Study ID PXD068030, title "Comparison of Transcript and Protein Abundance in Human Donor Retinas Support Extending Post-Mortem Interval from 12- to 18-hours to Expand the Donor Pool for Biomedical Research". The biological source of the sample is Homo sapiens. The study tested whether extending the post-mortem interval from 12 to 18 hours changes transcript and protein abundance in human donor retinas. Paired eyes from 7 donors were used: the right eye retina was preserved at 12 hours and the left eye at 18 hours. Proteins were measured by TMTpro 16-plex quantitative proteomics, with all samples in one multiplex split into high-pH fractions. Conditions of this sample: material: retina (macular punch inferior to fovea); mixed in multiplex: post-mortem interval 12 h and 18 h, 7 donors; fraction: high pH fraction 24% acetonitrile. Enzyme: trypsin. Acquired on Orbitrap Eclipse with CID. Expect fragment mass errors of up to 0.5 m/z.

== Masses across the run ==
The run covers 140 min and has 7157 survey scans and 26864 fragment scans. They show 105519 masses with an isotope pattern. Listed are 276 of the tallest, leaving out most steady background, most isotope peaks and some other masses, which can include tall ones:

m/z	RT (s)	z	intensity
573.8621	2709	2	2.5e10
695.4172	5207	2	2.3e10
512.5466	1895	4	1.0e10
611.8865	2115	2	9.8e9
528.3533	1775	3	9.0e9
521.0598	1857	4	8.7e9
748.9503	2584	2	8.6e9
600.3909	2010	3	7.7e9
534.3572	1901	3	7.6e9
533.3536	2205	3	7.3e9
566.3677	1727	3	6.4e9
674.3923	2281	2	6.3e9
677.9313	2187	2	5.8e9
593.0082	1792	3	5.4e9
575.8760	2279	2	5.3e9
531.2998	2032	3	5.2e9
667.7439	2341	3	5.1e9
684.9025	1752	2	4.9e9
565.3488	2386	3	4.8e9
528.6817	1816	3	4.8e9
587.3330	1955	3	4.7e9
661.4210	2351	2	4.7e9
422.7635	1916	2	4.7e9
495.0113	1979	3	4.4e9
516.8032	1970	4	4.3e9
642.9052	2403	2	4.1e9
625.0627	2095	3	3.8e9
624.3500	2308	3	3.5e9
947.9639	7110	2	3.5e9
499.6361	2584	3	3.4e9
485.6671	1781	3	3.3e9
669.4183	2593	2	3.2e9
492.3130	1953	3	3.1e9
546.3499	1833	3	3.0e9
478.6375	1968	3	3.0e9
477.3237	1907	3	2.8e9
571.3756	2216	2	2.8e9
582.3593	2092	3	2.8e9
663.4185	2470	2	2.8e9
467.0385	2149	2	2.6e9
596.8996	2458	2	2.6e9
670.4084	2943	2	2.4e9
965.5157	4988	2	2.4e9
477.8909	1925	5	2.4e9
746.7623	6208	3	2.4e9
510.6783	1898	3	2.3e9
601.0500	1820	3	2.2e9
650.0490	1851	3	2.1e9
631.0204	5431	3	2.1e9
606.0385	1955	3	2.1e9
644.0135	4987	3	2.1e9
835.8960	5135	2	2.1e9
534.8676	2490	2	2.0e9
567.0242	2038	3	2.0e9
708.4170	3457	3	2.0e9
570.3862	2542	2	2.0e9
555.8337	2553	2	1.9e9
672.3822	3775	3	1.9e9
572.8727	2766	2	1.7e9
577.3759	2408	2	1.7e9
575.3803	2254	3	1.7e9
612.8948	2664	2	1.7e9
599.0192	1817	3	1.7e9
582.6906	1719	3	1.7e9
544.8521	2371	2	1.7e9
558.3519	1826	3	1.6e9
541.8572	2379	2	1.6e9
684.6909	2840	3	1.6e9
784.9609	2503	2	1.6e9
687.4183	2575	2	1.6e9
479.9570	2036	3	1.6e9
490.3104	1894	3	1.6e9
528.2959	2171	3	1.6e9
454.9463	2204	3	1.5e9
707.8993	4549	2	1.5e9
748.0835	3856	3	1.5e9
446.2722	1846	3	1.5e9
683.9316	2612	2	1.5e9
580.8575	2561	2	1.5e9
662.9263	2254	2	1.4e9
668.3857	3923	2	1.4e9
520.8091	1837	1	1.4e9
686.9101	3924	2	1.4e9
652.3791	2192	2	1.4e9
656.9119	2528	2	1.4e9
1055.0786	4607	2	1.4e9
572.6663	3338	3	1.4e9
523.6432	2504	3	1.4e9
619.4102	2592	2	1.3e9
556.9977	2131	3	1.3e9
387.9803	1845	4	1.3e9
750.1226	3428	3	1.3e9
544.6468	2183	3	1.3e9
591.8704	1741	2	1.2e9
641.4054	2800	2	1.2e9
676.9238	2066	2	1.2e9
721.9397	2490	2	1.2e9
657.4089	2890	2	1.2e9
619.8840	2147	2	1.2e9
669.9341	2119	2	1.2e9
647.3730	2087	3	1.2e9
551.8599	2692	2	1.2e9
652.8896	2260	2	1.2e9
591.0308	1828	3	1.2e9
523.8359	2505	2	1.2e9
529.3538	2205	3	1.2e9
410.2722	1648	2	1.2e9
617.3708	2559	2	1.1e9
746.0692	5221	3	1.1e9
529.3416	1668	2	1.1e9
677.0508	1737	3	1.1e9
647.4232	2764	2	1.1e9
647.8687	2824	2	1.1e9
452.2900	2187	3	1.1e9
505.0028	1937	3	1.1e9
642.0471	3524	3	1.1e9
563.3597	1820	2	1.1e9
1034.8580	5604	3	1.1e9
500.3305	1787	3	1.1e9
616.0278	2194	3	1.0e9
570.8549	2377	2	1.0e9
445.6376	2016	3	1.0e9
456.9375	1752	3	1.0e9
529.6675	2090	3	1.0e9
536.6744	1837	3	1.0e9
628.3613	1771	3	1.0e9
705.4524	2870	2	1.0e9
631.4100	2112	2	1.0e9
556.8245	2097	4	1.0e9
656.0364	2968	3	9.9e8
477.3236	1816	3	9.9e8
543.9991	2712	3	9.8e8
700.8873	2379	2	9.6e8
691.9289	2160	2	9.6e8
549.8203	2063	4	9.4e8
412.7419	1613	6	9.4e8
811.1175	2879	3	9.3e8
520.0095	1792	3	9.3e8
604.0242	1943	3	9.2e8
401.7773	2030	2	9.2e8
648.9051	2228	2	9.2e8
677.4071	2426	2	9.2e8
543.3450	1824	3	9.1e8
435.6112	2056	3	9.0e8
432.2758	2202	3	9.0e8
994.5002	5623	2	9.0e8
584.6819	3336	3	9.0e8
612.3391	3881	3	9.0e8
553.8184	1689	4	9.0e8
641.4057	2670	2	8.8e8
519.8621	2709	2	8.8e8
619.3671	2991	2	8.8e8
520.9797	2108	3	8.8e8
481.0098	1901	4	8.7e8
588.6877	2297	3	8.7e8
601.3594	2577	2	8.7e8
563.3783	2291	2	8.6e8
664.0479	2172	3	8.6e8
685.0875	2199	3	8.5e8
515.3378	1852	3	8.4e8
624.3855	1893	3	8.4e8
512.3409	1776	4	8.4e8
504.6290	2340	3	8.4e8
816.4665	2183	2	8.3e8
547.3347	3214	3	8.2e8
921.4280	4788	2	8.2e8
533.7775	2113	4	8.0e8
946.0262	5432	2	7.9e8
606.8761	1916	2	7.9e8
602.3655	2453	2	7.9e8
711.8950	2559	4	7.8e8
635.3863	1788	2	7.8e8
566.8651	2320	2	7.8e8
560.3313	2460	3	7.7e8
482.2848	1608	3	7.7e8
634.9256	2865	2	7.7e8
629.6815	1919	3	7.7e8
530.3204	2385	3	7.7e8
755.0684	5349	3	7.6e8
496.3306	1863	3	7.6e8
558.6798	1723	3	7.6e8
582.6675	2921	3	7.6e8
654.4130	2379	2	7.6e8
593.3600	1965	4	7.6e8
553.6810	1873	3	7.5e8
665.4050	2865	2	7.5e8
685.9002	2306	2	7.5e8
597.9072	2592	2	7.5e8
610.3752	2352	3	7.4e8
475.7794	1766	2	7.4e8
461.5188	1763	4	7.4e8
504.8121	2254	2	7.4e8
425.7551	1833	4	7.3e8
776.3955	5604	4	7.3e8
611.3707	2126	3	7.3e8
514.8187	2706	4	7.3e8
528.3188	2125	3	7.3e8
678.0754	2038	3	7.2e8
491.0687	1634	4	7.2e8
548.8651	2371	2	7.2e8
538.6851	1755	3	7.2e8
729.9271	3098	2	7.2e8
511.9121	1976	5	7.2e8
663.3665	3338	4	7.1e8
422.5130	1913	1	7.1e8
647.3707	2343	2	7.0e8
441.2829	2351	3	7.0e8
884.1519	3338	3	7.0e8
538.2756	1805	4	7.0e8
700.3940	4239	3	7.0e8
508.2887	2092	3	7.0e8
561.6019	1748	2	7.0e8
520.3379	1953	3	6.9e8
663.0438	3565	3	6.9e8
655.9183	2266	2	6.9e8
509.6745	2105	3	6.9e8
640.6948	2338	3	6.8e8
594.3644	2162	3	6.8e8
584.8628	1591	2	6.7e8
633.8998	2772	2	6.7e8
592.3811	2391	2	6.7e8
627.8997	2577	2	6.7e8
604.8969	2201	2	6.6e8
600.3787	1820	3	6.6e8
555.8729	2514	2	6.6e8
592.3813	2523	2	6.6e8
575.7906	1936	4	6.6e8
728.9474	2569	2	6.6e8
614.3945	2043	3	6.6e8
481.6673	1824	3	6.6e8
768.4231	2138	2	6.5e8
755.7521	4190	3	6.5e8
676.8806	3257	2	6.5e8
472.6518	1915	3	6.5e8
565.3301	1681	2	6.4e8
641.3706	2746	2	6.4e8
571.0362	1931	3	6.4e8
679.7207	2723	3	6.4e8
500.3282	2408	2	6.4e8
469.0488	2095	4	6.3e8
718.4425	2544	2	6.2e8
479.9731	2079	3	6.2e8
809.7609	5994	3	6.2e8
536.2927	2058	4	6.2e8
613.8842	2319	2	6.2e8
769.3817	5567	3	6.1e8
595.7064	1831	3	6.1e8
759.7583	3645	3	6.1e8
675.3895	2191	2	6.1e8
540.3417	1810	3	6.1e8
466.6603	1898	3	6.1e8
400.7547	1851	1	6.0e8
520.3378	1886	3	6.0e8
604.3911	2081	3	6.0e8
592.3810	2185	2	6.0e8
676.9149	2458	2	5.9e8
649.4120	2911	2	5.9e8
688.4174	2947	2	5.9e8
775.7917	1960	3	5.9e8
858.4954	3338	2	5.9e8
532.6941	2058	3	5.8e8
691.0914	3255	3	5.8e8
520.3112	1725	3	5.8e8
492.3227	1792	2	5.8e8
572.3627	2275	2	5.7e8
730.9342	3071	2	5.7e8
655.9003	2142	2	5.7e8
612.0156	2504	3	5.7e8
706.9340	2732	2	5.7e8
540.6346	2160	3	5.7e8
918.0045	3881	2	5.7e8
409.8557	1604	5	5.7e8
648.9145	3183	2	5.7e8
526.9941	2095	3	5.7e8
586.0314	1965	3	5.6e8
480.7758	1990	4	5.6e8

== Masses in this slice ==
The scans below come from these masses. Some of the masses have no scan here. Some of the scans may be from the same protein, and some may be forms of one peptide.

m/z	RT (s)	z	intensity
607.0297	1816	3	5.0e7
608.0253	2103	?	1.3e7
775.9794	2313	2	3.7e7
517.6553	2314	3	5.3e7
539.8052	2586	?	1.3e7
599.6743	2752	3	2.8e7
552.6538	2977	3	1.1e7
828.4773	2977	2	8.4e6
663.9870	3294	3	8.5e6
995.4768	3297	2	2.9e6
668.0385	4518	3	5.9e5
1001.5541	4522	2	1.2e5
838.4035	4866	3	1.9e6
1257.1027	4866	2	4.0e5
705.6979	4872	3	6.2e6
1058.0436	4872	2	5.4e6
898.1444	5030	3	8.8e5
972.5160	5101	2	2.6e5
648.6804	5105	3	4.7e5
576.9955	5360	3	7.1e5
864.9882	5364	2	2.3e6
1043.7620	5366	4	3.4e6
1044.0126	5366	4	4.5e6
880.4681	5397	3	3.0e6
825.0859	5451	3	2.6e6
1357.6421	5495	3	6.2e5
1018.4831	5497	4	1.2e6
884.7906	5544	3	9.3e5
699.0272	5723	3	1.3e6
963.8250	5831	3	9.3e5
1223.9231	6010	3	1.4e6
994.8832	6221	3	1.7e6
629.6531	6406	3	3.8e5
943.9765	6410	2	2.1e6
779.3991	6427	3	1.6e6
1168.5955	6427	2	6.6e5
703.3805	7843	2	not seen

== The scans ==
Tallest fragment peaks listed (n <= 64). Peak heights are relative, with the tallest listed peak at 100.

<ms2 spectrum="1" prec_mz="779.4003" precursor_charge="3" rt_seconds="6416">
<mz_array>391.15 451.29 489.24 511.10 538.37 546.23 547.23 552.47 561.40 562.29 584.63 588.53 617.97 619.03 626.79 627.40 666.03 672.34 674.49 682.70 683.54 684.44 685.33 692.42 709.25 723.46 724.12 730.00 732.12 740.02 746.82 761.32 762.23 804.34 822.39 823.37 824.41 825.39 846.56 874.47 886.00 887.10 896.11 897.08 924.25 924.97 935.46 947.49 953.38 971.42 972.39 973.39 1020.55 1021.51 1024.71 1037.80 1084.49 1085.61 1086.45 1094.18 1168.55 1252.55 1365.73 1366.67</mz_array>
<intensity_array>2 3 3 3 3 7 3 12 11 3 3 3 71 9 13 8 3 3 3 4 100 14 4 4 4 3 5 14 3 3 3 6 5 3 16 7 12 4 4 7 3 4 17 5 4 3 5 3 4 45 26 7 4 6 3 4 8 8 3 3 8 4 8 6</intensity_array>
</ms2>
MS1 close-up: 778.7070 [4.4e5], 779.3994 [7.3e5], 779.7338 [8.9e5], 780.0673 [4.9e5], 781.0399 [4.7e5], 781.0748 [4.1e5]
Fragment matches:
m/z 489.24: y4
m/z 546.23: y5
m/z 874.47: y9
m/z 971.42: y10
m/z 1084.49: y11
m/z 824.41: b5
m/z 1020.55: b7
m/z 561.40: b8^2
m/z 1252.55: b9
m/z 626.79: b9^2
m/z 1365.73: b10
m/z 683.54: b10^2
m/z 846.56: b14^2
m/z 896.11: b15^2
m/z 1094.18: b19^2
m/z 953.38: y10-H2O
m/z 617.97: b9-H2O^2
m/z 547.23: y5 M+1
m/z 825.39: b5 M+1
m/z 972.39: y10 M+1
m/z 1366.67: b10 M+1
Peptide call: (+304.21)-VEGSFPVTMLPGDGVGPELM
Conf.: 0.90
Source protein: Isocitrate dehydrogenase [NAD] subunit beta, mitochondrial (IDH3B, O43837)

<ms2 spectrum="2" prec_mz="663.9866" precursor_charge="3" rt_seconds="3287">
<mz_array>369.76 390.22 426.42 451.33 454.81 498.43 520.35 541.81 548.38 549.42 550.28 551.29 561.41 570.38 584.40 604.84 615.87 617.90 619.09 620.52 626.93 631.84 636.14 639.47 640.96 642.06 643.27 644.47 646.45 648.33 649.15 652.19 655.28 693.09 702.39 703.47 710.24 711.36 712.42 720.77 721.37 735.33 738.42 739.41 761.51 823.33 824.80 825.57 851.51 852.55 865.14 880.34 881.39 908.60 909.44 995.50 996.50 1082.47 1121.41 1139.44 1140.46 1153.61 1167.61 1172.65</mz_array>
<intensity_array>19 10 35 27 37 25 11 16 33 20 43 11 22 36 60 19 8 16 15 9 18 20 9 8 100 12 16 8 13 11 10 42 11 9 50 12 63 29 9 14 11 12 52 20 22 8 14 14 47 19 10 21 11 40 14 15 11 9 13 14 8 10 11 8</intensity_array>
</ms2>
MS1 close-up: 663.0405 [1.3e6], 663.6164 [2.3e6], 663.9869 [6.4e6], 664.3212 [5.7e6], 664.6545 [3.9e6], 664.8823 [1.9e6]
Fragment matches:
m/z 390.22: y3
m/z 550.28: y4
m/z 710.24: y5
m/z 823.33: y6
m/z 880.34: y7
m/z 1082.47: y9
m/z 541.81: y9^2
m/z 1139.44: y10
m/z 570.38: y10^2
m/z 626.93: y11^2
m/z 520.35: b3
m/z 738.42: b5
m/z 851.51: b6
m/z 426.42: b6^2
m/z 454.81: b7^2
m/z 1167.61: b10
m/z 584.40: b10^2
m/z 640.96: b11^2
m/z 720.77: b12^2
m/z 865.14: b14^2
m/z 498.43: b8^2 or y8^2
m/z 908.60: b15^2 or b7
m/z 995.50: y8 or b8
m/z 551.29: y4 M+1
m/z 711.36: y5 M+1
m/z 739.41: b5 M+1
m/z 852.55: b6 M+1
m/z 881.39: y7 M+1
m/z 1140.46: y10 M+1
Peptide call: (+304.21)-GSAFAIGSDGLC(+57.02)C(+57.02)QSR
Conf.: 0.99
Source protein: ATP-dependent RNA helicase DDX1 (DDX1, Q92499)

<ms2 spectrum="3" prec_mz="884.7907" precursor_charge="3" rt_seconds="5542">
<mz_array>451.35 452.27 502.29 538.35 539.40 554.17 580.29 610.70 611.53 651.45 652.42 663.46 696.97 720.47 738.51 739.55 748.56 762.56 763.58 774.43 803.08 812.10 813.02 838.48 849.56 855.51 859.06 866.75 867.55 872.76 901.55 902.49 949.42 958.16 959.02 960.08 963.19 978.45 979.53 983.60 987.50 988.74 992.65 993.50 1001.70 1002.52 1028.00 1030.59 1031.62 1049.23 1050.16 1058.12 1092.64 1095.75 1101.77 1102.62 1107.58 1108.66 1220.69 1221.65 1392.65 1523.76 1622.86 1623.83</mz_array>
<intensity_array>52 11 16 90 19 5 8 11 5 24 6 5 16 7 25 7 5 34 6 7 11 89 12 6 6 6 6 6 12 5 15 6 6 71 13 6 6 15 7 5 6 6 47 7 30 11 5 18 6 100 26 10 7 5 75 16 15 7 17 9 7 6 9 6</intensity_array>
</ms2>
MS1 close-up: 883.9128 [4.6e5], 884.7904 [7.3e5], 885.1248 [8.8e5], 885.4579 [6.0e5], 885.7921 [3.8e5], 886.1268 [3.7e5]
Fragment matches:
m/z 451.35: y1
m/z 538.35: y2
m/z 651.45: y3
m/z 738.51: y4
m/z 901.55: y5
m/z 1030.59: y6
m/z 663.46: b4
m/z 978.45: b7
m/z 1107.58: b8
m/z 1220.69: b9
m/z 610.70: b9^2
m/z 1392.65: b11
m/z 696.97: b11^2
m/z 1523.76: b12
m/z 762.56: b12^2
m/z 1622.86: b13
m/z 812.10: b13^2
m/z 958.16: b15^2
m/z 1001.70: b16^2
m/z 1058.12: b17^2
m/z 1101.77: b18^2
m/z 720.47: y4-H2O
m/z 803.08: b13-H2O^2
m/z 867.55: b14-H2O^2
m/z 992.65: b16-H2O^2
m/z 1049.23: b17-H2O^2
m/z 1092.64: b18-H2O^2
m/z 452.27: y1 M+1
m/z 539.40: y2 M+1
m/z 652.42: y3 M+1
m/z 739.55: y4 M+1
m/z 902.49: y5 M+1
m/z 979.53: b7 M+1
m/z 1031.62: y6 M+1
m/z 1108.66: b8 M+1
m/z 1221.65: b9 M+1
m/z 1623.83: b13 M+1
Peptide call: (+304.21)-SGDVDSLELGDMVEYSLSK(+304.21)
Conf.: 0.99
Source protein: Cold shock domain-containing protein E1 (CSDE1, O75534)

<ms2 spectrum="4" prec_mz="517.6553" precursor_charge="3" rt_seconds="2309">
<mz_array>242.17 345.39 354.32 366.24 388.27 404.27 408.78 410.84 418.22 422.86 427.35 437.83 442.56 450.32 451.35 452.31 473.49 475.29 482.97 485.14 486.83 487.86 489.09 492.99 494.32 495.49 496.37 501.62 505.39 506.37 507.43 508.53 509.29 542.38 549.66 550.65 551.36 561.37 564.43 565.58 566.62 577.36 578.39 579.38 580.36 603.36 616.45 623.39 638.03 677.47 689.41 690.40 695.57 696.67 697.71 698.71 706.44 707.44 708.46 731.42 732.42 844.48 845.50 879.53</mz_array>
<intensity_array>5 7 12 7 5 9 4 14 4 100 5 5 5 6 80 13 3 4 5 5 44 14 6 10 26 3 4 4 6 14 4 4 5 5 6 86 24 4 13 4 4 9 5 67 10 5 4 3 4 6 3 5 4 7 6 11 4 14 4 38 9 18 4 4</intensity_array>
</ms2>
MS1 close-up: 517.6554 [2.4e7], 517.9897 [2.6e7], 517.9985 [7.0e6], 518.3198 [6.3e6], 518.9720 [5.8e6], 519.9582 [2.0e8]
Fragment matches:
m/z 451.35: y1
m/z 579.38: y3
m/z 707.44: y4
m/z 354.32: y4^2
m/z 410.84: y5^2
m/z 404.27: b1
m/z 475.29: b2
m/z 603.36: b4
m/z 731.42: b5
m/z 366.24: b5^2
m/z 844.48: b6
m/z 422.86: b6^2
m/z 486.83: b7^2
m/z 550.65: b9^2
m/z 561.37: y3-H2O
m/z 689.41: y4-H2O
m/z 690.40: y4-NH3
m/z 506.37: b8-H2O^2
m/z 452.31: y1 M+1
m/z 580.36: y3 M+1
m/z 708.46: y4 M+1
m/z 732.42: b5 M+1
m/z 845.50: b6 M+1
Peptide call: (+304.21)-VAGAQIQGAK(+304.21)
Conf.: 0.99
Source protein: NAD(P) transhydrogenase, mitochondrial (NNT, Q13423)

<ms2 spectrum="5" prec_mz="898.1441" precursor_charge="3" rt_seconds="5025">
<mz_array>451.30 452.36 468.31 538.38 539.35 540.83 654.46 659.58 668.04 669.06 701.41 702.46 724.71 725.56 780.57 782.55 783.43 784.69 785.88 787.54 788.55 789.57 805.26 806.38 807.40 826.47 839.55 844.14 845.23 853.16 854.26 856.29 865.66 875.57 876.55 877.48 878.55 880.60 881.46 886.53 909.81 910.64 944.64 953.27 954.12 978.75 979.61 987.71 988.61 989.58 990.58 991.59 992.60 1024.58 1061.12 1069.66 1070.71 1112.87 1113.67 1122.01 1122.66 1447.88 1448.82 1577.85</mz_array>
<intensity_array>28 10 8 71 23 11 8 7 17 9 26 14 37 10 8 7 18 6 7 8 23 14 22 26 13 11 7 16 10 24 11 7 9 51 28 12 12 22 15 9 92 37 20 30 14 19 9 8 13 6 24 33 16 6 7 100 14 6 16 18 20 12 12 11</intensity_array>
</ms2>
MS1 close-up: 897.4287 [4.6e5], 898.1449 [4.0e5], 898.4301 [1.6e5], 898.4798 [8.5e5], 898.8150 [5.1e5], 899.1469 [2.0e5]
Fragment matches:
m/z 538.38: y2
m/z 701.41: y3
m/z 788.55: y4
m/z 875.57: y5
m/z 988.61: y6
m/z 878.55: b5
m/z 991.59: b6
m/z 668.04: b9^2
m/z 1447.88: b10
m/z 724.71: b10^2
m/z 853.16: b12^2
m/z 909.81: b13^2
m/z 953.27: b14^2
m/z 844.14: b12-H2O^2
m/z 987.71: b15-H2O^2
m/z 539.35: y2 M+1
m/z 702.46: y3 M+1
m/z 789.57: y4 M+1
m/z 876.55: y5 M+1
m/z 989.58: y6 M+1
m/z 992.60: b6 M+1
m/z 1448.82: b10 M+1
Peptide call: (+304.21)-ELTTEIDNNIEQISSYK(+304.21)S
Conf.: 0.90
Source protein: Keratin, type I cytoskeletal 10 (KRT10, P13645) (or a close relative), a common contaminant

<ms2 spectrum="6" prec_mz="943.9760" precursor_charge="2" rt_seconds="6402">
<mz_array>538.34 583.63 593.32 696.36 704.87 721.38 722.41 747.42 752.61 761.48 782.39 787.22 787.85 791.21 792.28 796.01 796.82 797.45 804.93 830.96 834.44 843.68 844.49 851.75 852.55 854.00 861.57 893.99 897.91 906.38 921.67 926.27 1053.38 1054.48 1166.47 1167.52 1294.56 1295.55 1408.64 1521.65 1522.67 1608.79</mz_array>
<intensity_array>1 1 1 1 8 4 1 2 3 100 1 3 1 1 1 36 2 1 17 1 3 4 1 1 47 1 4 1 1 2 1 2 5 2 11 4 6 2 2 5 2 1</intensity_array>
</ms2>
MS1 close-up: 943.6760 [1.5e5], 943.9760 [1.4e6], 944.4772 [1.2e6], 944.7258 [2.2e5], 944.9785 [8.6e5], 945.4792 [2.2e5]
Fragment matches:
m/z 593.32: y5
m/z 721.38: y6
m/z 834.44: y7
m/z 906.38: b5
m/z 1053.38: b6
m/z 1166.47: b7
m/z 1294.56: b8
m/z 1408.64: b9
m/z 1521.65: b10
m/z 804.93: b11^2
m/z 722.41: y6 M+1
m/z 1054.48: b6 M+1
m/z 1167.52: b7 M+1
m/z 1295.55: b8 M+1
m/z 1522.67: b10 M+1
Peptide call: (+304.21)-DDEQNFIQNLSLF
Conf.: 0.90
Source protein: Exportin-1 (XPO1, O14980)

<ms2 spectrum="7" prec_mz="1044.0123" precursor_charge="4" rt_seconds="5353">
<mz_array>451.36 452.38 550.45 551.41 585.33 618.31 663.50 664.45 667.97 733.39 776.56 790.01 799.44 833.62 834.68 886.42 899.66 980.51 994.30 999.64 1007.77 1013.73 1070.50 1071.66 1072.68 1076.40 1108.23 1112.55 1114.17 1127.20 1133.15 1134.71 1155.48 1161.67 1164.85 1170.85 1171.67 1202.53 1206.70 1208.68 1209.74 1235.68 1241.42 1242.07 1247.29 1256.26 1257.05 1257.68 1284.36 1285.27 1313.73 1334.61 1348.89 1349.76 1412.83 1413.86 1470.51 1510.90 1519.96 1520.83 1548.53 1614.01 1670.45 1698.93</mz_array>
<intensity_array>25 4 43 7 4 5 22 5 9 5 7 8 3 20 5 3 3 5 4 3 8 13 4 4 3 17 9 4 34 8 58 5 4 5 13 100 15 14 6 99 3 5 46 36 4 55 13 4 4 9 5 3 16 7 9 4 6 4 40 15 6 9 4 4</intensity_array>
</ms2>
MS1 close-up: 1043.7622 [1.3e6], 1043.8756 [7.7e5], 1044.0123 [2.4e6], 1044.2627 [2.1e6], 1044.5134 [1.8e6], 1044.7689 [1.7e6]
Fragment matches:
m/z 451.36: y1
m/z 550.45: y2
m/z 663.50: y3
m/z 776.56: y4
m/z 833.62: y5
m/z 1134.71: y8
m/z 1348.89: y10
m/z 1235.68: b9
m/z 1334.61: b10
m/z 667.97: b10^2
m/z 790.01: b12^2
m/z 1206.70: b19^2
m/z 1256.26: b20^2
m/z 1412.83: b24^2
m/z 1519.96: b26^2
m/z 1614.01: b28^2
m/z 1670.45: b29^2
m/z 1698.93: b30^2
m/z 452.38: y1 M+1
m/z 551.41: y2 M+1
m/z 664.45: y3 M+1
m/z 834.68: y5 M+1
m/z 1349.76: y10 M+1
Peptide call: (+304.21)-GTGC(+57.02)EPEEAVMIGDDC(+57.02)RDDVGGAQDVGMLGILVK(+304.21) as its M+1 isotope
Conf.: 0.85
Competing matches: (+304.21)-GTGC(+57.02)EPEEAVMIGDDC(+57.02)R(+0.98)DDVGGAQDVGMLGILVK(+304.21) 0.05
Either deamidation, or the instrument picked a heavier isotope.
Source protein: Haloacid dehalogenase-like hydrolase domain-containing protein 2 (HDHD2, Q9H0R4)

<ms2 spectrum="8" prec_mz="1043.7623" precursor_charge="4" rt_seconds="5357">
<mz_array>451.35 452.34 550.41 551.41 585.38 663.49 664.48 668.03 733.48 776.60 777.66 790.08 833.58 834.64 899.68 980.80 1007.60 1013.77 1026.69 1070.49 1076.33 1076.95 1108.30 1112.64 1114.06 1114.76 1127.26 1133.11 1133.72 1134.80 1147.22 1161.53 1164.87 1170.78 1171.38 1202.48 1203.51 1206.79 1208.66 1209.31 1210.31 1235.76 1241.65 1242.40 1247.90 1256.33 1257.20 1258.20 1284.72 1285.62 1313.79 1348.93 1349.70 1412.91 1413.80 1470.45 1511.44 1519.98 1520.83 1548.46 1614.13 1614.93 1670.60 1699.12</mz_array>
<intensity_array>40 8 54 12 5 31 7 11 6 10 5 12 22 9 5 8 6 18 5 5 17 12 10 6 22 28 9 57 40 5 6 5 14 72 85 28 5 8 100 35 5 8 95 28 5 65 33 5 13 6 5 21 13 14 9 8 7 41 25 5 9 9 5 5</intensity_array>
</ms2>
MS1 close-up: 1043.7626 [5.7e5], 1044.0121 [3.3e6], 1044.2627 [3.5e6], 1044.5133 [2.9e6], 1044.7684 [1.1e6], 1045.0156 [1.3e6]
Fragment matches:
m/z 451.35: y1
m/z 550.41: y2
m/z 663.49: y3
m/z 776.60: y4
m/z 833.58: y5
m/z 1348.93: y10
m/z 1235.76: b9
m/z 668.03: b10^2
m/z 733.48: b11^2
m/z 790.08: b12^2
m/z 1206.79: b19^2
m/z 1256.33: b20^2
m/z 1284.72: b21^2
m/z 1412.91: b24^2
m/z 1519.98: b26^2
m/z 1548.46: b27^2
m/z 1614.13: b28^2
m/z 452.34: y1 M+1
m/z 551.41: y2 M+1
m/z 664.48: y3 M+1
m/z 777.66: y4 M+1
m/z 834.64: y5 M+1
Peptide call: (+304.21)-GTGC(+57.02)EPEEAVMIGDDC(+57.02)RDDVGGAQDVGMLGILVK(+304.21)
Conf.: 0.90
Source protein: Haloacid dehalogenase-like hydrolase domain-containing protein 2 (HDHD2, Q9H0R4)

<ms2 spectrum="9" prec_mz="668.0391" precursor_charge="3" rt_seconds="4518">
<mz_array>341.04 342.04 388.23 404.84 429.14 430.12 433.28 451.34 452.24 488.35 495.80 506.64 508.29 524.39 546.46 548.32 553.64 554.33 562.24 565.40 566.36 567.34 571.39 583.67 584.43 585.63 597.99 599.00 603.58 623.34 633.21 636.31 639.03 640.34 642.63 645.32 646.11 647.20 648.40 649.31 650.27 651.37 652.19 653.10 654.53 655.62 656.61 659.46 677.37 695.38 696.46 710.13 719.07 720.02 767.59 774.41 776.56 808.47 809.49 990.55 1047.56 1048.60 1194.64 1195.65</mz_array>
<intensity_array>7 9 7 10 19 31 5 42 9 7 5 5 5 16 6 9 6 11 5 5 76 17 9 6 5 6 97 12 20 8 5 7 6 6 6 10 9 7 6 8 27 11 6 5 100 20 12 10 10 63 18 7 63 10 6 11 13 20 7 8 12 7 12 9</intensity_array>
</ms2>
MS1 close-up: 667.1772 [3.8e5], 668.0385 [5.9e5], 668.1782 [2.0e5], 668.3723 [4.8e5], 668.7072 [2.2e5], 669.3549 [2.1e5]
Fragment matches:
m/z 451.34: y1
m/z 566.36: y2
m/z 695.38: y3
m/z 808.47: y4
m/z 404.84: y4^2
m/z 571.39: y7^2
m/z 546.46: b2
m/z 659.46: b3
m/z 774.41: b4
m/z 990.55: b6
m/z 495.80: b6^2
m/z 1047.56: b7
m/z 524.39: b7^2
m/z 1194.64: b8
m/z 597.99: b8^2
m/z 654.53: b9^2
m/z 719.07: b10^2
m/z 548.32: y2-H2O
m/z 677.37: y3-H2O
m/z 645.32: b9-H2O^2
m/z 767.59: b11-H2O^2
m/z 776.56: b11^2 or y11-H2O^2
m/z 452.24: y1 M+1
m/z 567.34: y2 M+1
m/z 696.46: y3 M+1
m/z 809.49: y4 M+1
m/z 1048.60: b7 M+1
m/z 1195.65: b8 M+1
Peptide call: (+304.21)-QLLDSEGFLEDK(+304.21)
Conf.: 0.99
Source protein: TBC1 domain family member 9B (TBC1D9B, Q66K14)

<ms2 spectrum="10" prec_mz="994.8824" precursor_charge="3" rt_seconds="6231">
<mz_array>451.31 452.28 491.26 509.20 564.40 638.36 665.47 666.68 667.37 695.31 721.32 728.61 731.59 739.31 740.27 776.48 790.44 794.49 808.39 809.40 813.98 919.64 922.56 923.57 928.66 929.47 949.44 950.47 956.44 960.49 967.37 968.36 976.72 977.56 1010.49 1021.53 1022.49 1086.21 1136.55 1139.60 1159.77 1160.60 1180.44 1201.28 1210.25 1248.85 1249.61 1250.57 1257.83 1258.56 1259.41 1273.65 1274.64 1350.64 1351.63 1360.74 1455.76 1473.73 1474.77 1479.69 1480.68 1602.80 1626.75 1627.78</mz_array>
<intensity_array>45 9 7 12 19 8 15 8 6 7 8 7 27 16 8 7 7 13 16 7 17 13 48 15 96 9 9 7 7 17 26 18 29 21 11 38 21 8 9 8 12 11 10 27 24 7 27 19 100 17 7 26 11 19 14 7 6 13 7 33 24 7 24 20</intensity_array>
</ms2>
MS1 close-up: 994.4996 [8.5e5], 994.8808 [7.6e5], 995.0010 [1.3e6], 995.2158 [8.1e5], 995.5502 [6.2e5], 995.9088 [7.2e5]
Fragment matches:
m/z 451.31: y1
m/z 564.40: y2
m/z 665.47: y3
m/z 794.49: y4
m/z 1010.49: y6
m/z 1139.60: y7
m/z 790.44: b4
m/z 960.49: b6
m/z 1273.65: b9
m/z 1360.74: b10
m/z 1473.73: b11
m/z 1602.80: b12
m/z 922.56: b14^2
m/z 1159.77: b18^2
m/z 1210.25: b19^2
m/z 776.48: y4-H2O
m/z 1455.76: b11-H2O
m/z 728.61: b11-H2O^2
m/z 1021.53: b16-H2O^2
m/z 1086.21: b17-H2O^2
m/z 1201.28: b19-H2O^2
m/z 1257.83: b20-H2O^2
m/z 452.28: y1 M+1
m/z 1274.64: b9 M+1
m/z 1474.77: b11 M+1
Peptide call: (+304.21)-EDQLGLSLLSLEQLESEETLK(+304.21)
Conf.: 0.99
Source protein: General transcription and DNA repair factor IIH helicase subunit XPD (ERCC2, P18074)

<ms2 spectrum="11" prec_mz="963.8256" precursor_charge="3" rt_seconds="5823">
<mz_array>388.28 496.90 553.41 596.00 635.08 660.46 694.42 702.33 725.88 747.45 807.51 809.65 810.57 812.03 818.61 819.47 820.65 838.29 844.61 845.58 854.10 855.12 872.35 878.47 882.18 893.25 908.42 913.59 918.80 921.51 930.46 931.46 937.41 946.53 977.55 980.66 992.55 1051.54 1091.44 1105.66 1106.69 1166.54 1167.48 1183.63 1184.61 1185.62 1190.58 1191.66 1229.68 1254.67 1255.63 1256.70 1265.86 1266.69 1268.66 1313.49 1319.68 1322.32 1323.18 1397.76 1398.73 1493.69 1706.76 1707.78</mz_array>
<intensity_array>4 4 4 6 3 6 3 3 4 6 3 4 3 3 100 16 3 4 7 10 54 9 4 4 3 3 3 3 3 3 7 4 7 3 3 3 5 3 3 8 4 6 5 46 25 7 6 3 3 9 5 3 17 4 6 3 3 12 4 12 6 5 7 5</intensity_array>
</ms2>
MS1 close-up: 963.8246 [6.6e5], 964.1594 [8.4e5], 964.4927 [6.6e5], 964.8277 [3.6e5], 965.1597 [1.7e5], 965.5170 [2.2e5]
Fragment matches:
m/z 702.33: y6
m/z 930.46: y8
m/z 1183.63: y11
m/z 1254.67: y12
m/z 878.47: b6
m/z 977.55: b7
m/z 1091.44: b8
m/z 1190.58: b9
m/z 1319.68: b10
m/z 818.61: b13^2
m/z 1706.76: b14
m/z 854.10: b14^2
m/z 980.66: b17^2
m/z 1265.86: b22^2
m/z 1322.32: b23^2
m/z 1166.54: y11-NH3
m/z 931.46: y8 M+1
m/z 1167.48: y11-NH3 M+1
m/z 1184.61: y11 M+1
m/z 1191.66: b9 M+1
m/z 1255.63: y12 M+1
m/z 1707.78: b14 M+1
Peptide call: (+304.21)-NVSTGDVNVEMNAAPGVDLTQLLNN
Conf.: 0.90
Source protein: Keratin, type I cytoskeletal 10 (KRT10, P13645) (or a close relative), a common contaminant

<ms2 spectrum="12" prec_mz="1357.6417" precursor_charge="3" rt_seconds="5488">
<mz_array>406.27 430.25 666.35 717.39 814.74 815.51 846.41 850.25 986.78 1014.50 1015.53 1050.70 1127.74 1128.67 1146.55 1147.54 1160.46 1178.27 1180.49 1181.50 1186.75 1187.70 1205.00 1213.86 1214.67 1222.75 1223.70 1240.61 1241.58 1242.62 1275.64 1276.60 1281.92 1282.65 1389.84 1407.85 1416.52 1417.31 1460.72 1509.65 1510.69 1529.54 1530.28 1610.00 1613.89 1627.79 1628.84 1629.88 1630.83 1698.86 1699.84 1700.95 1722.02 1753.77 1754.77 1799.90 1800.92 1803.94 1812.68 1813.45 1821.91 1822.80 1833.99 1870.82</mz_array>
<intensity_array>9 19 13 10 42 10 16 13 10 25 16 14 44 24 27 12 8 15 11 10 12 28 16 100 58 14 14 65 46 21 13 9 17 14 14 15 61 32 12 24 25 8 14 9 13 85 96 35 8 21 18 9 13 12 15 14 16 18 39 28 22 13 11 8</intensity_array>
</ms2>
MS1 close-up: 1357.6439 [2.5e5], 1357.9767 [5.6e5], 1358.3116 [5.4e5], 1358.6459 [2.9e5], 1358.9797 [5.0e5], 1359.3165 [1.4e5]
Fragment matches:
m/z 430.25: y4
m/z 717.39: y7
m/z 846.41: y8
m/z 1146.55: y11
m/z 1275.64: y12
m/z 1627.79: y16
m/z 814.74: y16^2
m/z 1698.86: y17
m/z 1799.90: y18
m/z 1870.82: y19
m/z 986.78: y20^2
m/z 1281.92: y26^2
m/z 1416.52: y29^2
m/z 1529.54: y31^2
m/z 406.27: b1
m/z 666.35: b3
m/z 1014.50: b6
m/z 1240.61: b8
m/z 1509.65: b11
m/z 1753.77: b13
m/z 1050.70: b17^2
m/z 1222.75: b21^2
m/z 1127.74: b19-H2O^2
m/z 1178.27: b20-H2O^2
m/z 1213.86: b21-H2O^2
m/z 1389.84: b25-H2O^2
m/z 1812.68: b33-H2O^2
m/z 1147.54: y11 M+1
m/z 1241.58: b8 M+1
m/z 1276.60: y12 M+1
m/z 1510.69: b11 M+1
m/z 1628.84: y16 M+1
m/z 1699.84: y17 M+1
m/z 1754.77: b13 M+1
m/z 1800.92: y18 M+1
Peptide call: (+304.21)-TPYSTC(+57.02)PEPGDPFGSMATATAPAALEGGWESSLPASR
Conf.: 0.90
Source protein: Transmembrane protein 221 (TMEM221, A6NGB7)

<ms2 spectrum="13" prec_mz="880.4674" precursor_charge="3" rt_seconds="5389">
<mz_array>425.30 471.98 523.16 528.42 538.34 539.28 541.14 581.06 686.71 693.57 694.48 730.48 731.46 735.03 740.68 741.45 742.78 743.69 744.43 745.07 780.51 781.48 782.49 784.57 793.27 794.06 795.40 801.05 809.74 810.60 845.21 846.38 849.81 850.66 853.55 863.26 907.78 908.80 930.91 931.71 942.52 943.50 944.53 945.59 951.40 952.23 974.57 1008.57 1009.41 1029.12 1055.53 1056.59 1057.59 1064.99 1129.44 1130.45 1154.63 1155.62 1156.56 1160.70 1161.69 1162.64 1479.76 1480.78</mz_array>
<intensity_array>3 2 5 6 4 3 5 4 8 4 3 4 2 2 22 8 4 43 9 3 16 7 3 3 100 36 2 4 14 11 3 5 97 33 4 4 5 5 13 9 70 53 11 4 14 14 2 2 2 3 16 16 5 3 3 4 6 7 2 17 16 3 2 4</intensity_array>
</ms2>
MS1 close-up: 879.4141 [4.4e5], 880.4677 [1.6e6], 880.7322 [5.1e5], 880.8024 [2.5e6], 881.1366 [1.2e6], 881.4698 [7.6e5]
Fragment matches:
m/z 730.48: y6
m/z 942.52: y8
m/z 471.98: y8^2
m/z 1055.53: y9
m/z 528.42: y9^2
m/z 1154.63: y10
m/z 1479.76: y13
m/z 740.68: y13^2
m/z 930.91: y16^2
m/z 693.57: b4
m/z 780.51: b5
m/z 974.57: b7
m/z 1160.70: b8
m/z 743.69: b11^2
m/z 793.27: b12^2
m/z 849.81: b13^2
m/z 781.48: b5 M+1
m/z 943.50: y8 M+1
Peptide call: (+304.21)-TSLSSPPWPEVVLPDPVEETR
Conf.: 0.90
Source protein: Large ribosomal subunit protein bL21m (MRPL21, Q7Z2W9)

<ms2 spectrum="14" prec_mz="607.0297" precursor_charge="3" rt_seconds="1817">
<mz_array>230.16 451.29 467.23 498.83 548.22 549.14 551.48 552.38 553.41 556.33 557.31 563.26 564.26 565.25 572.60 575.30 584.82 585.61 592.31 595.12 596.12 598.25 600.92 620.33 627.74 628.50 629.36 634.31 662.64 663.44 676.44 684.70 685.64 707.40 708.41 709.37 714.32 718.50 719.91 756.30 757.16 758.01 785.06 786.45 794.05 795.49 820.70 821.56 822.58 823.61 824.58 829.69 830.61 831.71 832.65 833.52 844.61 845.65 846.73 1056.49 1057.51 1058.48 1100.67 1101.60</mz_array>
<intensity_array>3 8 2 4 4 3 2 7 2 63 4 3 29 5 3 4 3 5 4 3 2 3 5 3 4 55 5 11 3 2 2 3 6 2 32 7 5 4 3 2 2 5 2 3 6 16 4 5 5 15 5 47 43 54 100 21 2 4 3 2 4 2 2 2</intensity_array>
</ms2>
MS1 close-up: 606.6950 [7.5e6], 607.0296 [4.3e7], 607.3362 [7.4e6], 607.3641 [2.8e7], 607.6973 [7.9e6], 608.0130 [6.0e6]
Fragment matches:
m/z 451.29: y1
m/z 552.38: y2
m/z 708.41: y4
m/z 823.61: y5
m/z 628.50: y6^2
m/z 564.26: b3
m/z 498.83: b4^2
m/z 556.33: b5^2
m/z 584.82: b6^2
m/z 634.31: b7^2
m/z 553.41: y2 M+1
m/z 565.25: b3 M+1
m/z 709.37: y4 M+1
m/z 824.58: y5 M+1
Peptide call: (+304.21)-SGN(+0.98)K(+304.21)DGVTK(+304.21)
Conf.: 0.99
Source protein: Isoform 4 of Microtubule-associated protein 2 (MAP2, P11137-4)

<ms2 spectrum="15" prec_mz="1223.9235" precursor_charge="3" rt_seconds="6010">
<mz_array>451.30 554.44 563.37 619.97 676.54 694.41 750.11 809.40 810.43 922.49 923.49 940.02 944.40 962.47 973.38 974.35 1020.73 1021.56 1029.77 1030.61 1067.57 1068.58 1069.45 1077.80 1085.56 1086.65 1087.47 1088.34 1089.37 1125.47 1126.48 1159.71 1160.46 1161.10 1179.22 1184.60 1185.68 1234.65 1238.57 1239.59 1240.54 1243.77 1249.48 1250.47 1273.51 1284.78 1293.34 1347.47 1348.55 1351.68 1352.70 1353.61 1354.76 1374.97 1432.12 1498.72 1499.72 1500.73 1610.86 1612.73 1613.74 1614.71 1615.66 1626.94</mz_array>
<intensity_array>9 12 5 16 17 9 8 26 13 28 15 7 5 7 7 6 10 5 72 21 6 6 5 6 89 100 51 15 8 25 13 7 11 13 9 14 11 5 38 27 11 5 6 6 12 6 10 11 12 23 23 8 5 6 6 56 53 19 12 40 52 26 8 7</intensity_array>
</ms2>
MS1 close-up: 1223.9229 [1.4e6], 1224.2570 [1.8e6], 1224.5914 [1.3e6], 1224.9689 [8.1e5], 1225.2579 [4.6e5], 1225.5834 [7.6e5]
Fragment matches:
m/z 451.30: y1
m/z 694.41: y3
m/z 809.40: y4
m/z 922.49: y5
m/z 1085.56: y6
m/z 1184.60: y7
m/z 1614.71: y11
m/z 1029.77: y14^2
m/z 1086.65: y15^2
m/z 1160.46: y16^2
m/z 1273.51: y18^2
m/z 962.47: b6
m/z 1125.47: b7
m/z 1238.57: b8
m/z 619.97: b8^2
m/z 1351.68: b9
m/z 1498.72: b10
m/z 1612.73: b11
m/z 1243.77: b18^2
m/z 1293.34: b19^2
m/z 1067.57: y6-H2O
m/z 1068.58: y6-NH3
m/z 944.40: b6-H2O
m/z 1234.65: b18-H2O^2
m/z 810.43: y4 M+1
m/z 923.49: y5 M+1
m/z 1069.45: y6-NH3 M+1
m/z 1126.48: b7 M+1
m/z 1185.68: y7 M+1
m/z 1239.59: b8 M+1
m/z 1499.72: b10 M+1
m/z 1615.66: y11 M+1
Peptide call: (+304.21)-NPETDTYILFNPWC(+57.02)EDDAVYLDNEK(+304.21)
Conf.: 0.99
Source protein: Coagulation factor XIII A chain (F13A1, P00488)

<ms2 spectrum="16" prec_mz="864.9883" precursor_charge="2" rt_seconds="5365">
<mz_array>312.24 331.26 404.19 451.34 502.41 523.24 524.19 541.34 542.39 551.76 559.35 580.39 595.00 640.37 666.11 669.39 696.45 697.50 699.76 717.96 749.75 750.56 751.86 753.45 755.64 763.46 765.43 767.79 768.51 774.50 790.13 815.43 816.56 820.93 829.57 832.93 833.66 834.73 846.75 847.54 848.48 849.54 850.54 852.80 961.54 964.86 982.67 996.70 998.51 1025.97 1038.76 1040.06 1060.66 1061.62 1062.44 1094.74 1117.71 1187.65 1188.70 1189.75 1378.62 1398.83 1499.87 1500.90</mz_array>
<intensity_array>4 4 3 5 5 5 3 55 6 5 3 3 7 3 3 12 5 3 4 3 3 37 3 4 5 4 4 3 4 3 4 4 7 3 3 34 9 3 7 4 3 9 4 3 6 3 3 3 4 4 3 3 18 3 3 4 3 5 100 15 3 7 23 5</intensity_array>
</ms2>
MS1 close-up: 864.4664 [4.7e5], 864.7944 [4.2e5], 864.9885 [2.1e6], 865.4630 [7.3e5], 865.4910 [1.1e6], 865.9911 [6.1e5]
Fragment matches:
m/z 331.26: y3
m/z 541.34: y5
m/z 669.39: y7
m/z 768.51: y8
m/z 982.67: y10
m/z 961.54: b6
m/z 1060.66: b7
m/z 1117.71: b8
m/z 1188.70: b9
m/z 1398.83: b11
m/z 1499.87: b12
m/z 523.24: y5-H2O
m/z 849.54: y9-H2O
m/z 542.39: y5 M+1
m/z 1061.62: b7 M+1
m/z 1189.75: b9 M+1
m/z 1500.90: b12 M+1
Peptide call: (+304.21)-DTIIDVVGAPLTPN
Conf.: 0.99
Source protein: DNA methyltransferase 1-associated protein 1 (DMAP1, Q9NPF5)

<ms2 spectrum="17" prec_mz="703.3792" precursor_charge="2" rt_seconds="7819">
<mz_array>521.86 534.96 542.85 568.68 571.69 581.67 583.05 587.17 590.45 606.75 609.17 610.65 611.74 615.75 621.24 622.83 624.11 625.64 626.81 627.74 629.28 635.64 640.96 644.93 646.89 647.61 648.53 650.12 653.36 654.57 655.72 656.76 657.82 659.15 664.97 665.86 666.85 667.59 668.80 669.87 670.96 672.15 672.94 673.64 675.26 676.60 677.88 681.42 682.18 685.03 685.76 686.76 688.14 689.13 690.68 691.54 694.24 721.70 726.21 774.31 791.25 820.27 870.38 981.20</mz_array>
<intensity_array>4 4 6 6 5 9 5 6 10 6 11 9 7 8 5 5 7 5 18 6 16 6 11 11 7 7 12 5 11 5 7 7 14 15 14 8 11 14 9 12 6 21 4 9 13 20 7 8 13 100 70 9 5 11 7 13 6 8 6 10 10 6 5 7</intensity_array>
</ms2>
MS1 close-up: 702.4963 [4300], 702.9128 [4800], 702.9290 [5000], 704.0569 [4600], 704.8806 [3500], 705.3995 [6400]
Fragment matches: no ion series assigned
Peptide call: unassigned

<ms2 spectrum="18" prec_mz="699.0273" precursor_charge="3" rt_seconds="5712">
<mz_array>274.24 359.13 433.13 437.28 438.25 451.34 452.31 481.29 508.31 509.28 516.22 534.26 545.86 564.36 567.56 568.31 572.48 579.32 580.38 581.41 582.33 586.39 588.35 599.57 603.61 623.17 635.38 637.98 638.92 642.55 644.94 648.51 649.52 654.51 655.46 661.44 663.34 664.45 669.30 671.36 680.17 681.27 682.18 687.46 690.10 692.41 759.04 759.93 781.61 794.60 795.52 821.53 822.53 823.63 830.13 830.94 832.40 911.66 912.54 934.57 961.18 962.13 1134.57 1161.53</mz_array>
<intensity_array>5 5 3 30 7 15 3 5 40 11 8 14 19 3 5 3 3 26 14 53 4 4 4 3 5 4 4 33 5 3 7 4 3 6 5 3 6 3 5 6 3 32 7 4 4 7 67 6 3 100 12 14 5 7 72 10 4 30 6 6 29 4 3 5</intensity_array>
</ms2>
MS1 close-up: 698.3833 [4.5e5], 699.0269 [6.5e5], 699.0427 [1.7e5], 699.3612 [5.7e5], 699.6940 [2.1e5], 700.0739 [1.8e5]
Fragment matches:
m/z 274.24: y2
m/z 437.28: y3
m/z 508.31: y4
m/z 579.32: y5
m/z 692.41: y6
m/z 821.53: y7
m/z 934.57: y8
m/z 1134.57: y10
m/z 669.30: b3
m/z 832.40: b4
m/z 545.86: b6^2
m/z 1161.53: b7
m/z 581.41: b7^2
m/z 637.98: b8^2
m/z 759.04: b10^2
m/z 794.60: b11^2
m/z 830.13: b12^2
m/z 911.66: b13^2
m/z 961.18: b14^2
m/z 438.25: y3 M+1
m/z 509.28: y4 M+1
m/z 822.53: y7 M+1
Peptide call: (+304.21)-NSYYEEALELAAYVR
Conf.: 0.99
Source protein: Conserved oligomeric Golgi complex subunit 8 (COG8, Q96MW5)

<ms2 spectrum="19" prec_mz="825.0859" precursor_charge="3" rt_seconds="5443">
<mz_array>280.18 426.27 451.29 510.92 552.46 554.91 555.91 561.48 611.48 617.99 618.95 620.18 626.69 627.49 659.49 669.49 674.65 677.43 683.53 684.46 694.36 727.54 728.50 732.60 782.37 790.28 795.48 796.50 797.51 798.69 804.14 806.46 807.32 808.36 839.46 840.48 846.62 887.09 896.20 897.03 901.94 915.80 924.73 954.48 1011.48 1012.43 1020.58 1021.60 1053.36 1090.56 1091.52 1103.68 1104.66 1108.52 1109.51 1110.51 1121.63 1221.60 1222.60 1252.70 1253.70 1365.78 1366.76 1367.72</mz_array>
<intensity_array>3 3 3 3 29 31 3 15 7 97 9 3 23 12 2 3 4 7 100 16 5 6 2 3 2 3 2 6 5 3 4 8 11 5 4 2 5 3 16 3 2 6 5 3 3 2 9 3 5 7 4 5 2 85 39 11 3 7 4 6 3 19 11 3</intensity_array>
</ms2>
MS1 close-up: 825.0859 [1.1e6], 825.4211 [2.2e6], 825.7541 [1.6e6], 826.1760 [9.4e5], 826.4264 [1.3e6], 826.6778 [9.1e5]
Relative to scan 1, this peptide measures about 137.06 Da heavier. Shared peaks include that scan's b7, b8^2, b9, b10, b10^2, b14^2 and b15^2. Moved by the same mass: that scan's y9 to 1011.48 (y10 here), y10 to 1108.52 (y11 here), y11 to 1221.60 (y12 here).
Fragment matches:
m/z 782.37: y7
m/z 839.46: y8
m/z 954.48: y9
m/z 1011.48: y10
m/z 1108.52: y11
m/z 554.91: y11^2
m/z 1221.60: y12
m/z 611.48: y12^2
m/z 727.54: y14^2
m/z 677.43: b4
m/z 1020.58: b7
m/z 1121.63: b8
m/z 561.48: b8^2
m/z 1252.70: b9
m/z 1365.78: b10
m/z 683.53: b10^2
m/z 846.62: b14^2
m/z 896.20: b15^2
m/z 1090.56: y11-H2O
m/z 659.49: b4-H2O
m/z 806.46: b5-H2O
m/z 1103.68: b8-H2O
m/z 887.09: b15-H2O^2
m/z 796.50: a5
m/z 840.48: y8 M+1
m/z 1012.43: y10 M+1
m/z 1021.60: b7 M+1
m/z 1091.52: y11-H2O M+1
m/z 1104.66: b8-H2O M+1
m/z 1109.51: y11 M+1
m/z 1222.60: y12 M+1
m/z 1253.70: b9 M+1
m/z 1366.76: b10 M+1
Peptide call: (+304.21)-VEGSFPVTMLPGDGVGPELMH
Conf.: 0.99
Source protein: Isocitrate dehydrogenase [NAD] subunit beta, mitochondrial (IDH3B, O43837)

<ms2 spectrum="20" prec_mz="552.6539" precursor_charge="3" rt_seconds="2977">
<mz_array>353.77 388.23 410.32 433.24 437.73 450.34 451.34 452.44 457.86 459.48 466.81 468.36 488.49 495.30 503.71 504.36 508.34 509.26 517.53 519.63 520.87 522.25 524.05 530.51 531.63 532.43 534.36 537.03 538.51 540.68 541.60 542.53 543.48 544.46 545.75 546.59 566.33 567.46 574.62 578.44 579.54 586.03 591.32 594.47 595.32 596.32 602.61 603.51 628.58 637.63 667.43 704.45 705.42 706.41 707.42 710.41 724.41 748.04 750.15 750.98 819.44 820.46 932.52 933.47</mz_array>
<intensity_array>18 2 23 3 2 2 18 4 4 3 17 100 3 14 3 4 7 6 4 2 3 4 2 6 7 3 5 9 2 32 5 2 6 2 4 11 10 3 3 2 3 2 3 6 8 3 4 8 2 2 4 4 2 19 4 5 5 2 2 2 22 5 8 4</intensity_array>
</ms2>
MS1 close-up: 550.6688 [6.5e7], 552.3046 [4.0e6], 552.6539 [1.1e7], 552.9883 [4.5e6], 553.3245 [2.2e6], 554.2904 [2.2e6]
Fragment matches:
m/z 451.34: y1
m/z 566.33: y2
m/z 667.43: y3
m/z 724.41: y4
m/z 433.24: b1
m/z 504.36: b2
m/z 591.32: b3
m/z 704.45: b4
m/z 819.44: b5
m/z 932.52: b6
m/z 466.81: b6^2
m/z 495.30: b7^2
m/z 706.41: y4-H2O
m/z 537.03: b8-H2O^2
m/z 410.32: b5^2 or y5-H2O^2
m/z 603.51: b9^2 or y9-H2O^2
m/z 546.59: precursor-H2O^3
m/z 452.44: y1 M+1
m/z 567.46: y2 M+1
m/z 933.47: b6 M+1
Peptide call: (+304.21)-QASLDLGTDK(+304.21)
Conf.: 0.99
Source protein: ATP-dependent RNA helicase DDX1 (DDX1, Q92499)

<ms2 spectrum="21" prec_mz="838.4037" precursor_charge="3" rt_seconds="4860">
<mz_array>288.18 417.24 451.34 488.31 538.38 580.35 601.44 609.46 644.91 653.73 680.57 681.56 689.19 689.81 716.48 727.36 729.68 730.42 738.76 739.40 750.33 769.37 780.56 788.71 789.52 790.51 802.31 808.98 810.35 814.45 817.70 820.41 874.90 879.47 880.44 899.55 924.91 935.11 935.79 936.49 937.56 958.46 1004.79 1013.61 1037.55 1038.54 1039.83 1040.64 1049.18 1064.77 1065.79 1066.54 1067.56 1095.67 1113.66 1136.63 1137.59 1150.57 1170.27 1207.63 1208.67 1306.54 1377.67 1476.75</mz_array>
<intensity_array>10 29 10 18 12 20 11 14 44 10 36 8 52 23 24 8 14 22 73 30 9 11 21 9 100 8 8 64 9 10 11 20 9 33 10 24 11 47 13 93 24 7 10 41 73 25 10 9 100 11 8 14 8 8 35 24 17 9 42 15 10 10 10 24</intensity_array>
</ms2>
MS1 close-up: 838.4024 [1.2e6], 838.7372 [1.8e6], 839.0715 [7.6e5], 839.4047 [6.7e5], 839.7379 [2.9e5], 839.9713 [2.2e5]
Fragment matches:
m/z 288.18: y2
m/z 417.24: y3
m/z 488.31: y4
m/z 601.44: y5
m/z 716.48: y6
m/z 879.47: y7
m/z 936.49: y8
m/z 1037.55: y9
m/z 1136.63: y10
m/z 1207.63: y11
m/z 727.36: b3
m/z 814.45: b4
m/z 451.34: b5^2
m/z 958.46: b6
m/z 1306.54: b9
m/z 1377.67: b10
m/z 689.19: b10^2
m/z 1476.75: b11
m/z 738.76: b11^2
m/z 789.52: b12^2
m/z 899.55: b14^2
m/z 1013.61: b16^2
m/z 1049.18: b17^2
m/z 1113.66: b18^2
m/z 1170.27: b19^2
m/z 769.37: y14-H2O^2
m/z 680.57: b10-H2O^2
m/z 780.56: b12-H2O^2
m/z 808.98: b13-H2O^2
m/z 880.44: y7 M+1
m/z 937.56: y8 M+1
m/z 1038.54: y9 M+1
m/z 1137.59: y10 M+1
m/z 1208.67: y11 M+1
Peptide call: (+304.21)-FC(+57.02)DSSGNSFAVTGYDLAEIR
Conf.: 0.99
Source protein: WD repeat-containing protein 54 (WDR54, Q9H977)

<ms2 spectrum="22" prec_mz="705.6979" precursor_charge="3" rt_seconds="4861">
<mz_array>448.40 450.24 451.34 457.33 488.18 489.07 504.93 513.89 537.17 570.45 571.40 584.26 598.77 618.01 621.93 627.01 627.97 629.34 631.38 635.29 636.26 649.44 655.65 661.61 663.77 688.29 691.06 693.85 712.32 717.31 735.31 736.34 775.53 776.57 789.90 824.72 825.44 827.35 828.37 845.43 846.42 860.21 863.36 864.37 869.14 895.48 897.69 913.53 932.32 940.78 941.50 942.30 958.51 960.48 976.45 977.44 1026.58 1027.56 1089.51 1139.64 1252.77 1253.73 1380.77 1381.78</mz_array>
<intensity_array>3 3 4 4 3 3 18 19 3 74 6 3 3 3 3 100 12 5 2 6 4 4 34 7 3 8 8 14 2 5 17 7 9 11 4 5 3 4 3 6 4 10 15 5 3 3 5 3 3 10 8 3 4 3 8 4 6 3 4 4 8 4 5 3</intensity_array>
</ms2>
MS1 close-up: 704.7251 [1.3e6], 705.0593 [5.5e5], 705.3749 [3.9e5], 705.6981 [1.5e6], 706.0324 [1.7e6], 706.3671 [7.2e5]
Fragment matches:
m/z 450.24: y5
m/z 537.17: y6
m/z 735.31: y8
m/z 863.36: y9
m/z 976.45: y10
m/z 1089.51: y11
m/z 913.53: b6
m/z 1026.58: b7
m/z 513.89: b7^2
m/z 1139.64: b8
m/z 570.45: b8^2
m/z 1252.77: b9
m/z 627.01: b9^2
m/z 1380.77: b10
m/z 691.06: b10^2
m/z 789.90: b12^2
m/z 940.78: b16^2
m/z 717.31: y8-H2O
m/z 693.85: y14-H2O^2
m/z 895.48: b6-H2O
m/z 860.21: b14-H2O^2
m/z 736.34: y8 M+1
m/z 864.37: y9 M+1
m/z 977.44: y10 M+1
m/z 1027.56: b7 M+1
m/z 1253.73: b9 M+1
m/z 1381.78: b10 M+1
Peptide call: (+304.21)-ATFSDSLLIQPTSAGSTD
Conf.: 0.90
Source protein: Isoform 4 of Microtubule-associated protein 2 (MAP2, P11137-4)

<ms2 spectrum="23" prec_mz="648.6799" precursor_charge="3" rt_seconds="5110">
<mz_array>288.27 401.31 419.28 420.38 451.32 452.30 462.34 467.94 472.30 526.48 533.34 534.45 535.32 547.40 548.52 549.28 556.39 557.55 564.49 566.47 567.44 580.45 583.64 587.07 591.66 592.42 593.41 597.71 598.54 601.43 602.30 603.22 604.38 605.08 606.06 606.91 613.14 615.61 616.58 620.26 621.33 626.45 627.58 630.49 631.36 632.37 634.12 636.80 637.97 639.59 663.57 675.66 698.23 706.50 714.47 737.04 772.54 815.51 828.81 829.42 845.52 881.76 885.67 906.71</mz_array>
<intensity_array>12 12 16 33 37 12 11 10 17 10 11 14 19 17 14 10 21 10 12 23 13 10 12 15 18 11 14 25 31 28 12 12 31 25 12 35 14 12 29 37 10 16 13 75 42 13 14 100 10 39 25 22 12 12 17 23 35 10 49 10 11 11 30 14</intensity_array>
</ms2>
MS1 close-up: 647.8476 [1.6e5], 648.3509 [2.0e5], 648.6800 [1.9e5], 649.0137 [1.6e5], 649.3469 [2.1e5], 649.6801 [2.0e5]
Fragment matches:
m/z 288.27: y2
m/z 401.31: y3
m/z 472.30: y4
m/z 601.43: y5
m/z 714.47: y6
m/z 815.51: y7
m/z 420.38: b1
m/z 737.04: b11^2
m/z 772.54: b12^2
m/z 828.81: b13^2
m/z 885.67: b14^2
m/z 606.91: b9-H2O^2
m/z 602.30: y5 M+1
Peptide call: (+304.21)-DGFTSESTTLEALLR
Conf.: 0.90
Source protein: Zinc finger protein DPF3 (DPF3, Q92784)

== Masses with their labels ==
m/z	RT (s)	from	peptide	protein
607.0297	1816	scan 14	(+304.21)-SGN(+0.98)K(+304.21)DGVTK(+304.21)	MAP2
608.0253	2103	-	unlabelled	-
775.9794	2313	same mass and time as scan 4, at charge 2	(+304.21)-VAGAQIQGAK(+304.21)	NNT
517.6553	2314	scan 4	(+304.21)-VAGAQIQGAK(+304.21)	NNT
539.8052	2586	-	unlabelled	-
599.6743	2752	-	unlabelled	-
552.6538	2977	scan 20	(+304.21)-QASLDLGTDK(+304.21)	DDX1
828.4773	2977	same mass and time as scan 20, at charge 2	(+304.21)-QASLDLGTDK(+304.21)	DDX1
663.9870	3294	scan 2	(+304.21)-GSAFAIGSDGLC(+57.02)C(+57.02)QSR	DDX1
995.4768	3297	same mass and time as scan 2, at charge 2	(+304.21)-GSAFAIGSDGLC(+57.02)C(+57.02)QSR	DDX1
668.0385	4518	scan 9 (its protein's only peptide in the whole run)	(+304.21)-QLLDSEGFLEDK(+304.21)	TBC1D9B (rests on one peptide)
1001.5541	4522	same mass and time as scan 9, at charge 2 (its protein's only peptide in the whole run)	(+304.21)-QLLDSEGFLEDK(+304.21)	TBC1D9B (rests on one peptide)
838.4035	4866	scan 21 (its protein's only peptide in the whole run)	(+304.21)-FC(+57.02)DSSGNSFAVTGYDLAEIR	WDR54 (rests on one peptide)
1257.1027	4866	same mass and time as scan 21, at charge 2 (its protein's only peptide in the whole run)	(+304.21)-FC(+57.02)DSSGNSFAVTGYDLAEIR	WDR54 (rests on one peptide)
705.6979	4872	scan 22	(+304.21)-ATFSDSLLIQPTSAGSTD	MAP2
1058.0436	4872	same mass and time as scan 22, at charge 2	(+304.21)-ATFSDSLLIQPTSAGSTD	MAP2
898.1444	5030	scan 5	(+304.21)-ELTTEIDNNIEQISSYK(+304.21)S	KRT10 (or a close relative), a contaminant
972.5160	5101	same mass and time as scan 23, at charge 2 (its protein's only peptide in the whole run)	(+304.21)-DGFTSESTTLEALLR	DPF3 (rests on one peptide)
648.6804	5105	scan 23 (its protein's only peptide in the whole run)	(+304.21)-DGFTSESTTLEALLR	DPF3 (rests on one peptide)
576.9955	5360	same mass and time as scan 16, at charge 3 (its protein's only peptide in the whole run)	(+304.21)-DTIIDVVGAPLTPN	DMAP1 (rests on one peptide)
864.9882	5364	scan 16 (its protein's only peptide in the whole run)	(+304.21)-DTIIDVVGAPLTPN	DMAP1 (rests on one peptide)
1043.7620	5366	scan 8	(+304.21)-GTGC(+57.02)EPEEAVMIGDDC(+57.02)RDDVGGAQDVGMLGILVK(+304.21)	HDHD2
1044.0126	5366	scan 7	(+304.21)-GTGC(+57.02)EPEEAVMIGDDC(+57.02)RDDVGGAQDVGMLGILVK(+304.21) as its M+1 isotope	HDHD2
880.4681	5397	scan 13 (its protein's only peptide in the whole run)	(+304.21)-TSLSSPPWPEVVLPDPVEETR	MRPL21 (rests on one peptide)
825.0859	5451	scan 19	(+304.21)-VEGSFPVTMLPGDGVGPELMH	IDH3B
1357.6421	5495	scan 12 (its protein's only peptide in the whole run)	(+304.21)-TPYSTC(+57.02)PEPGDPFGSMATATAPAALEGGWESSLPASR	TMEM221 (rests on one peptide)
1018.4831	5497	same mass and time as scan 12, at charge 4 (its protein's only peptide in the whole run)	(+304.21)-TPYSTC(+57.02)PEPGDPFGSMATATAPAALEGGWESSLPASR	TMEM221 (rests on one peptide)
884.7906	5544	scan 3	(+304.21)-SGDVDSLELGDMVEYSLSK(+304.21)	CSDE1
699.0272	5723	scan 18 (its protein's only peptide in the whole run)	(+304.21)-NSYYEEALELAAYVR	COG8 (rests on one peptide)
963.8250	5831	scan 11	(+304.21)-NVSTGDVNVEMNAAPGVDLTQLLNN	KRT10 (or a close relative), a contaminant
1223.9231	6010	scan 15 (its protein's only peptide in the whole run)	(+304.21)-NPETDTYILFNPWC(+57.02)EDDAVYLDNEK(+304.21)	F13A1 (rests on one peptide)
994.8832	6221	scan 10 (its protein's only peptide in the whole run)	(+304.21)-EDQLGLSLLSLEQLESEETLK(+304.21)	ERCC2 (rests on one peptide)
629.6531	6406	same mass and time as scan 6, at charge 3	(+304.21)-DDEQNFIQNLSLF	XPO1
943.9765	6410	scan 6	(+304.21)-DDEQNFIQNLSLF	XPO1
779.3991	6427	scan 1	(+304.21)-VEGSFPVTMLPGDGVGPELM	IDH3B
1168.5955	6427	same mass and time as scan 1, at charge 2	(+304.21)-VEGSFPVTMLPGDGVGPELM	IDH3B
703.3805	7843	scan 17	unlabelled	-

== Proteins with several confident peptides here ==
- Scans 1 and 19: 2 peptides of Isocitrate dehydrogenase [NAD] subunit beta, mitochondrial (IDH3B, O43837). These scans cover residues 45-65 of its 385 residues.
- Scans 2 and 20: 2 peptides of ATP-dependent RNA helicase DDX1 (DDX1, Q92499). These scans cover residues 99-114 and 153-162 of its 740 residues.
- Scans 5 and 11: 2 peptides of Keratin, type I cytoskeletal 10 (KRT10, P13645), a common contaminant. These scans cover residues 296-320 and 346-363 of its 584 residues.
- Scans 14 and 22: 2 peptides of Isoform 4 of Microtubule-associated protein 2 (MAP2, P11137-4). These scans cover residues 202-219 and 226-234 of its 559 residues.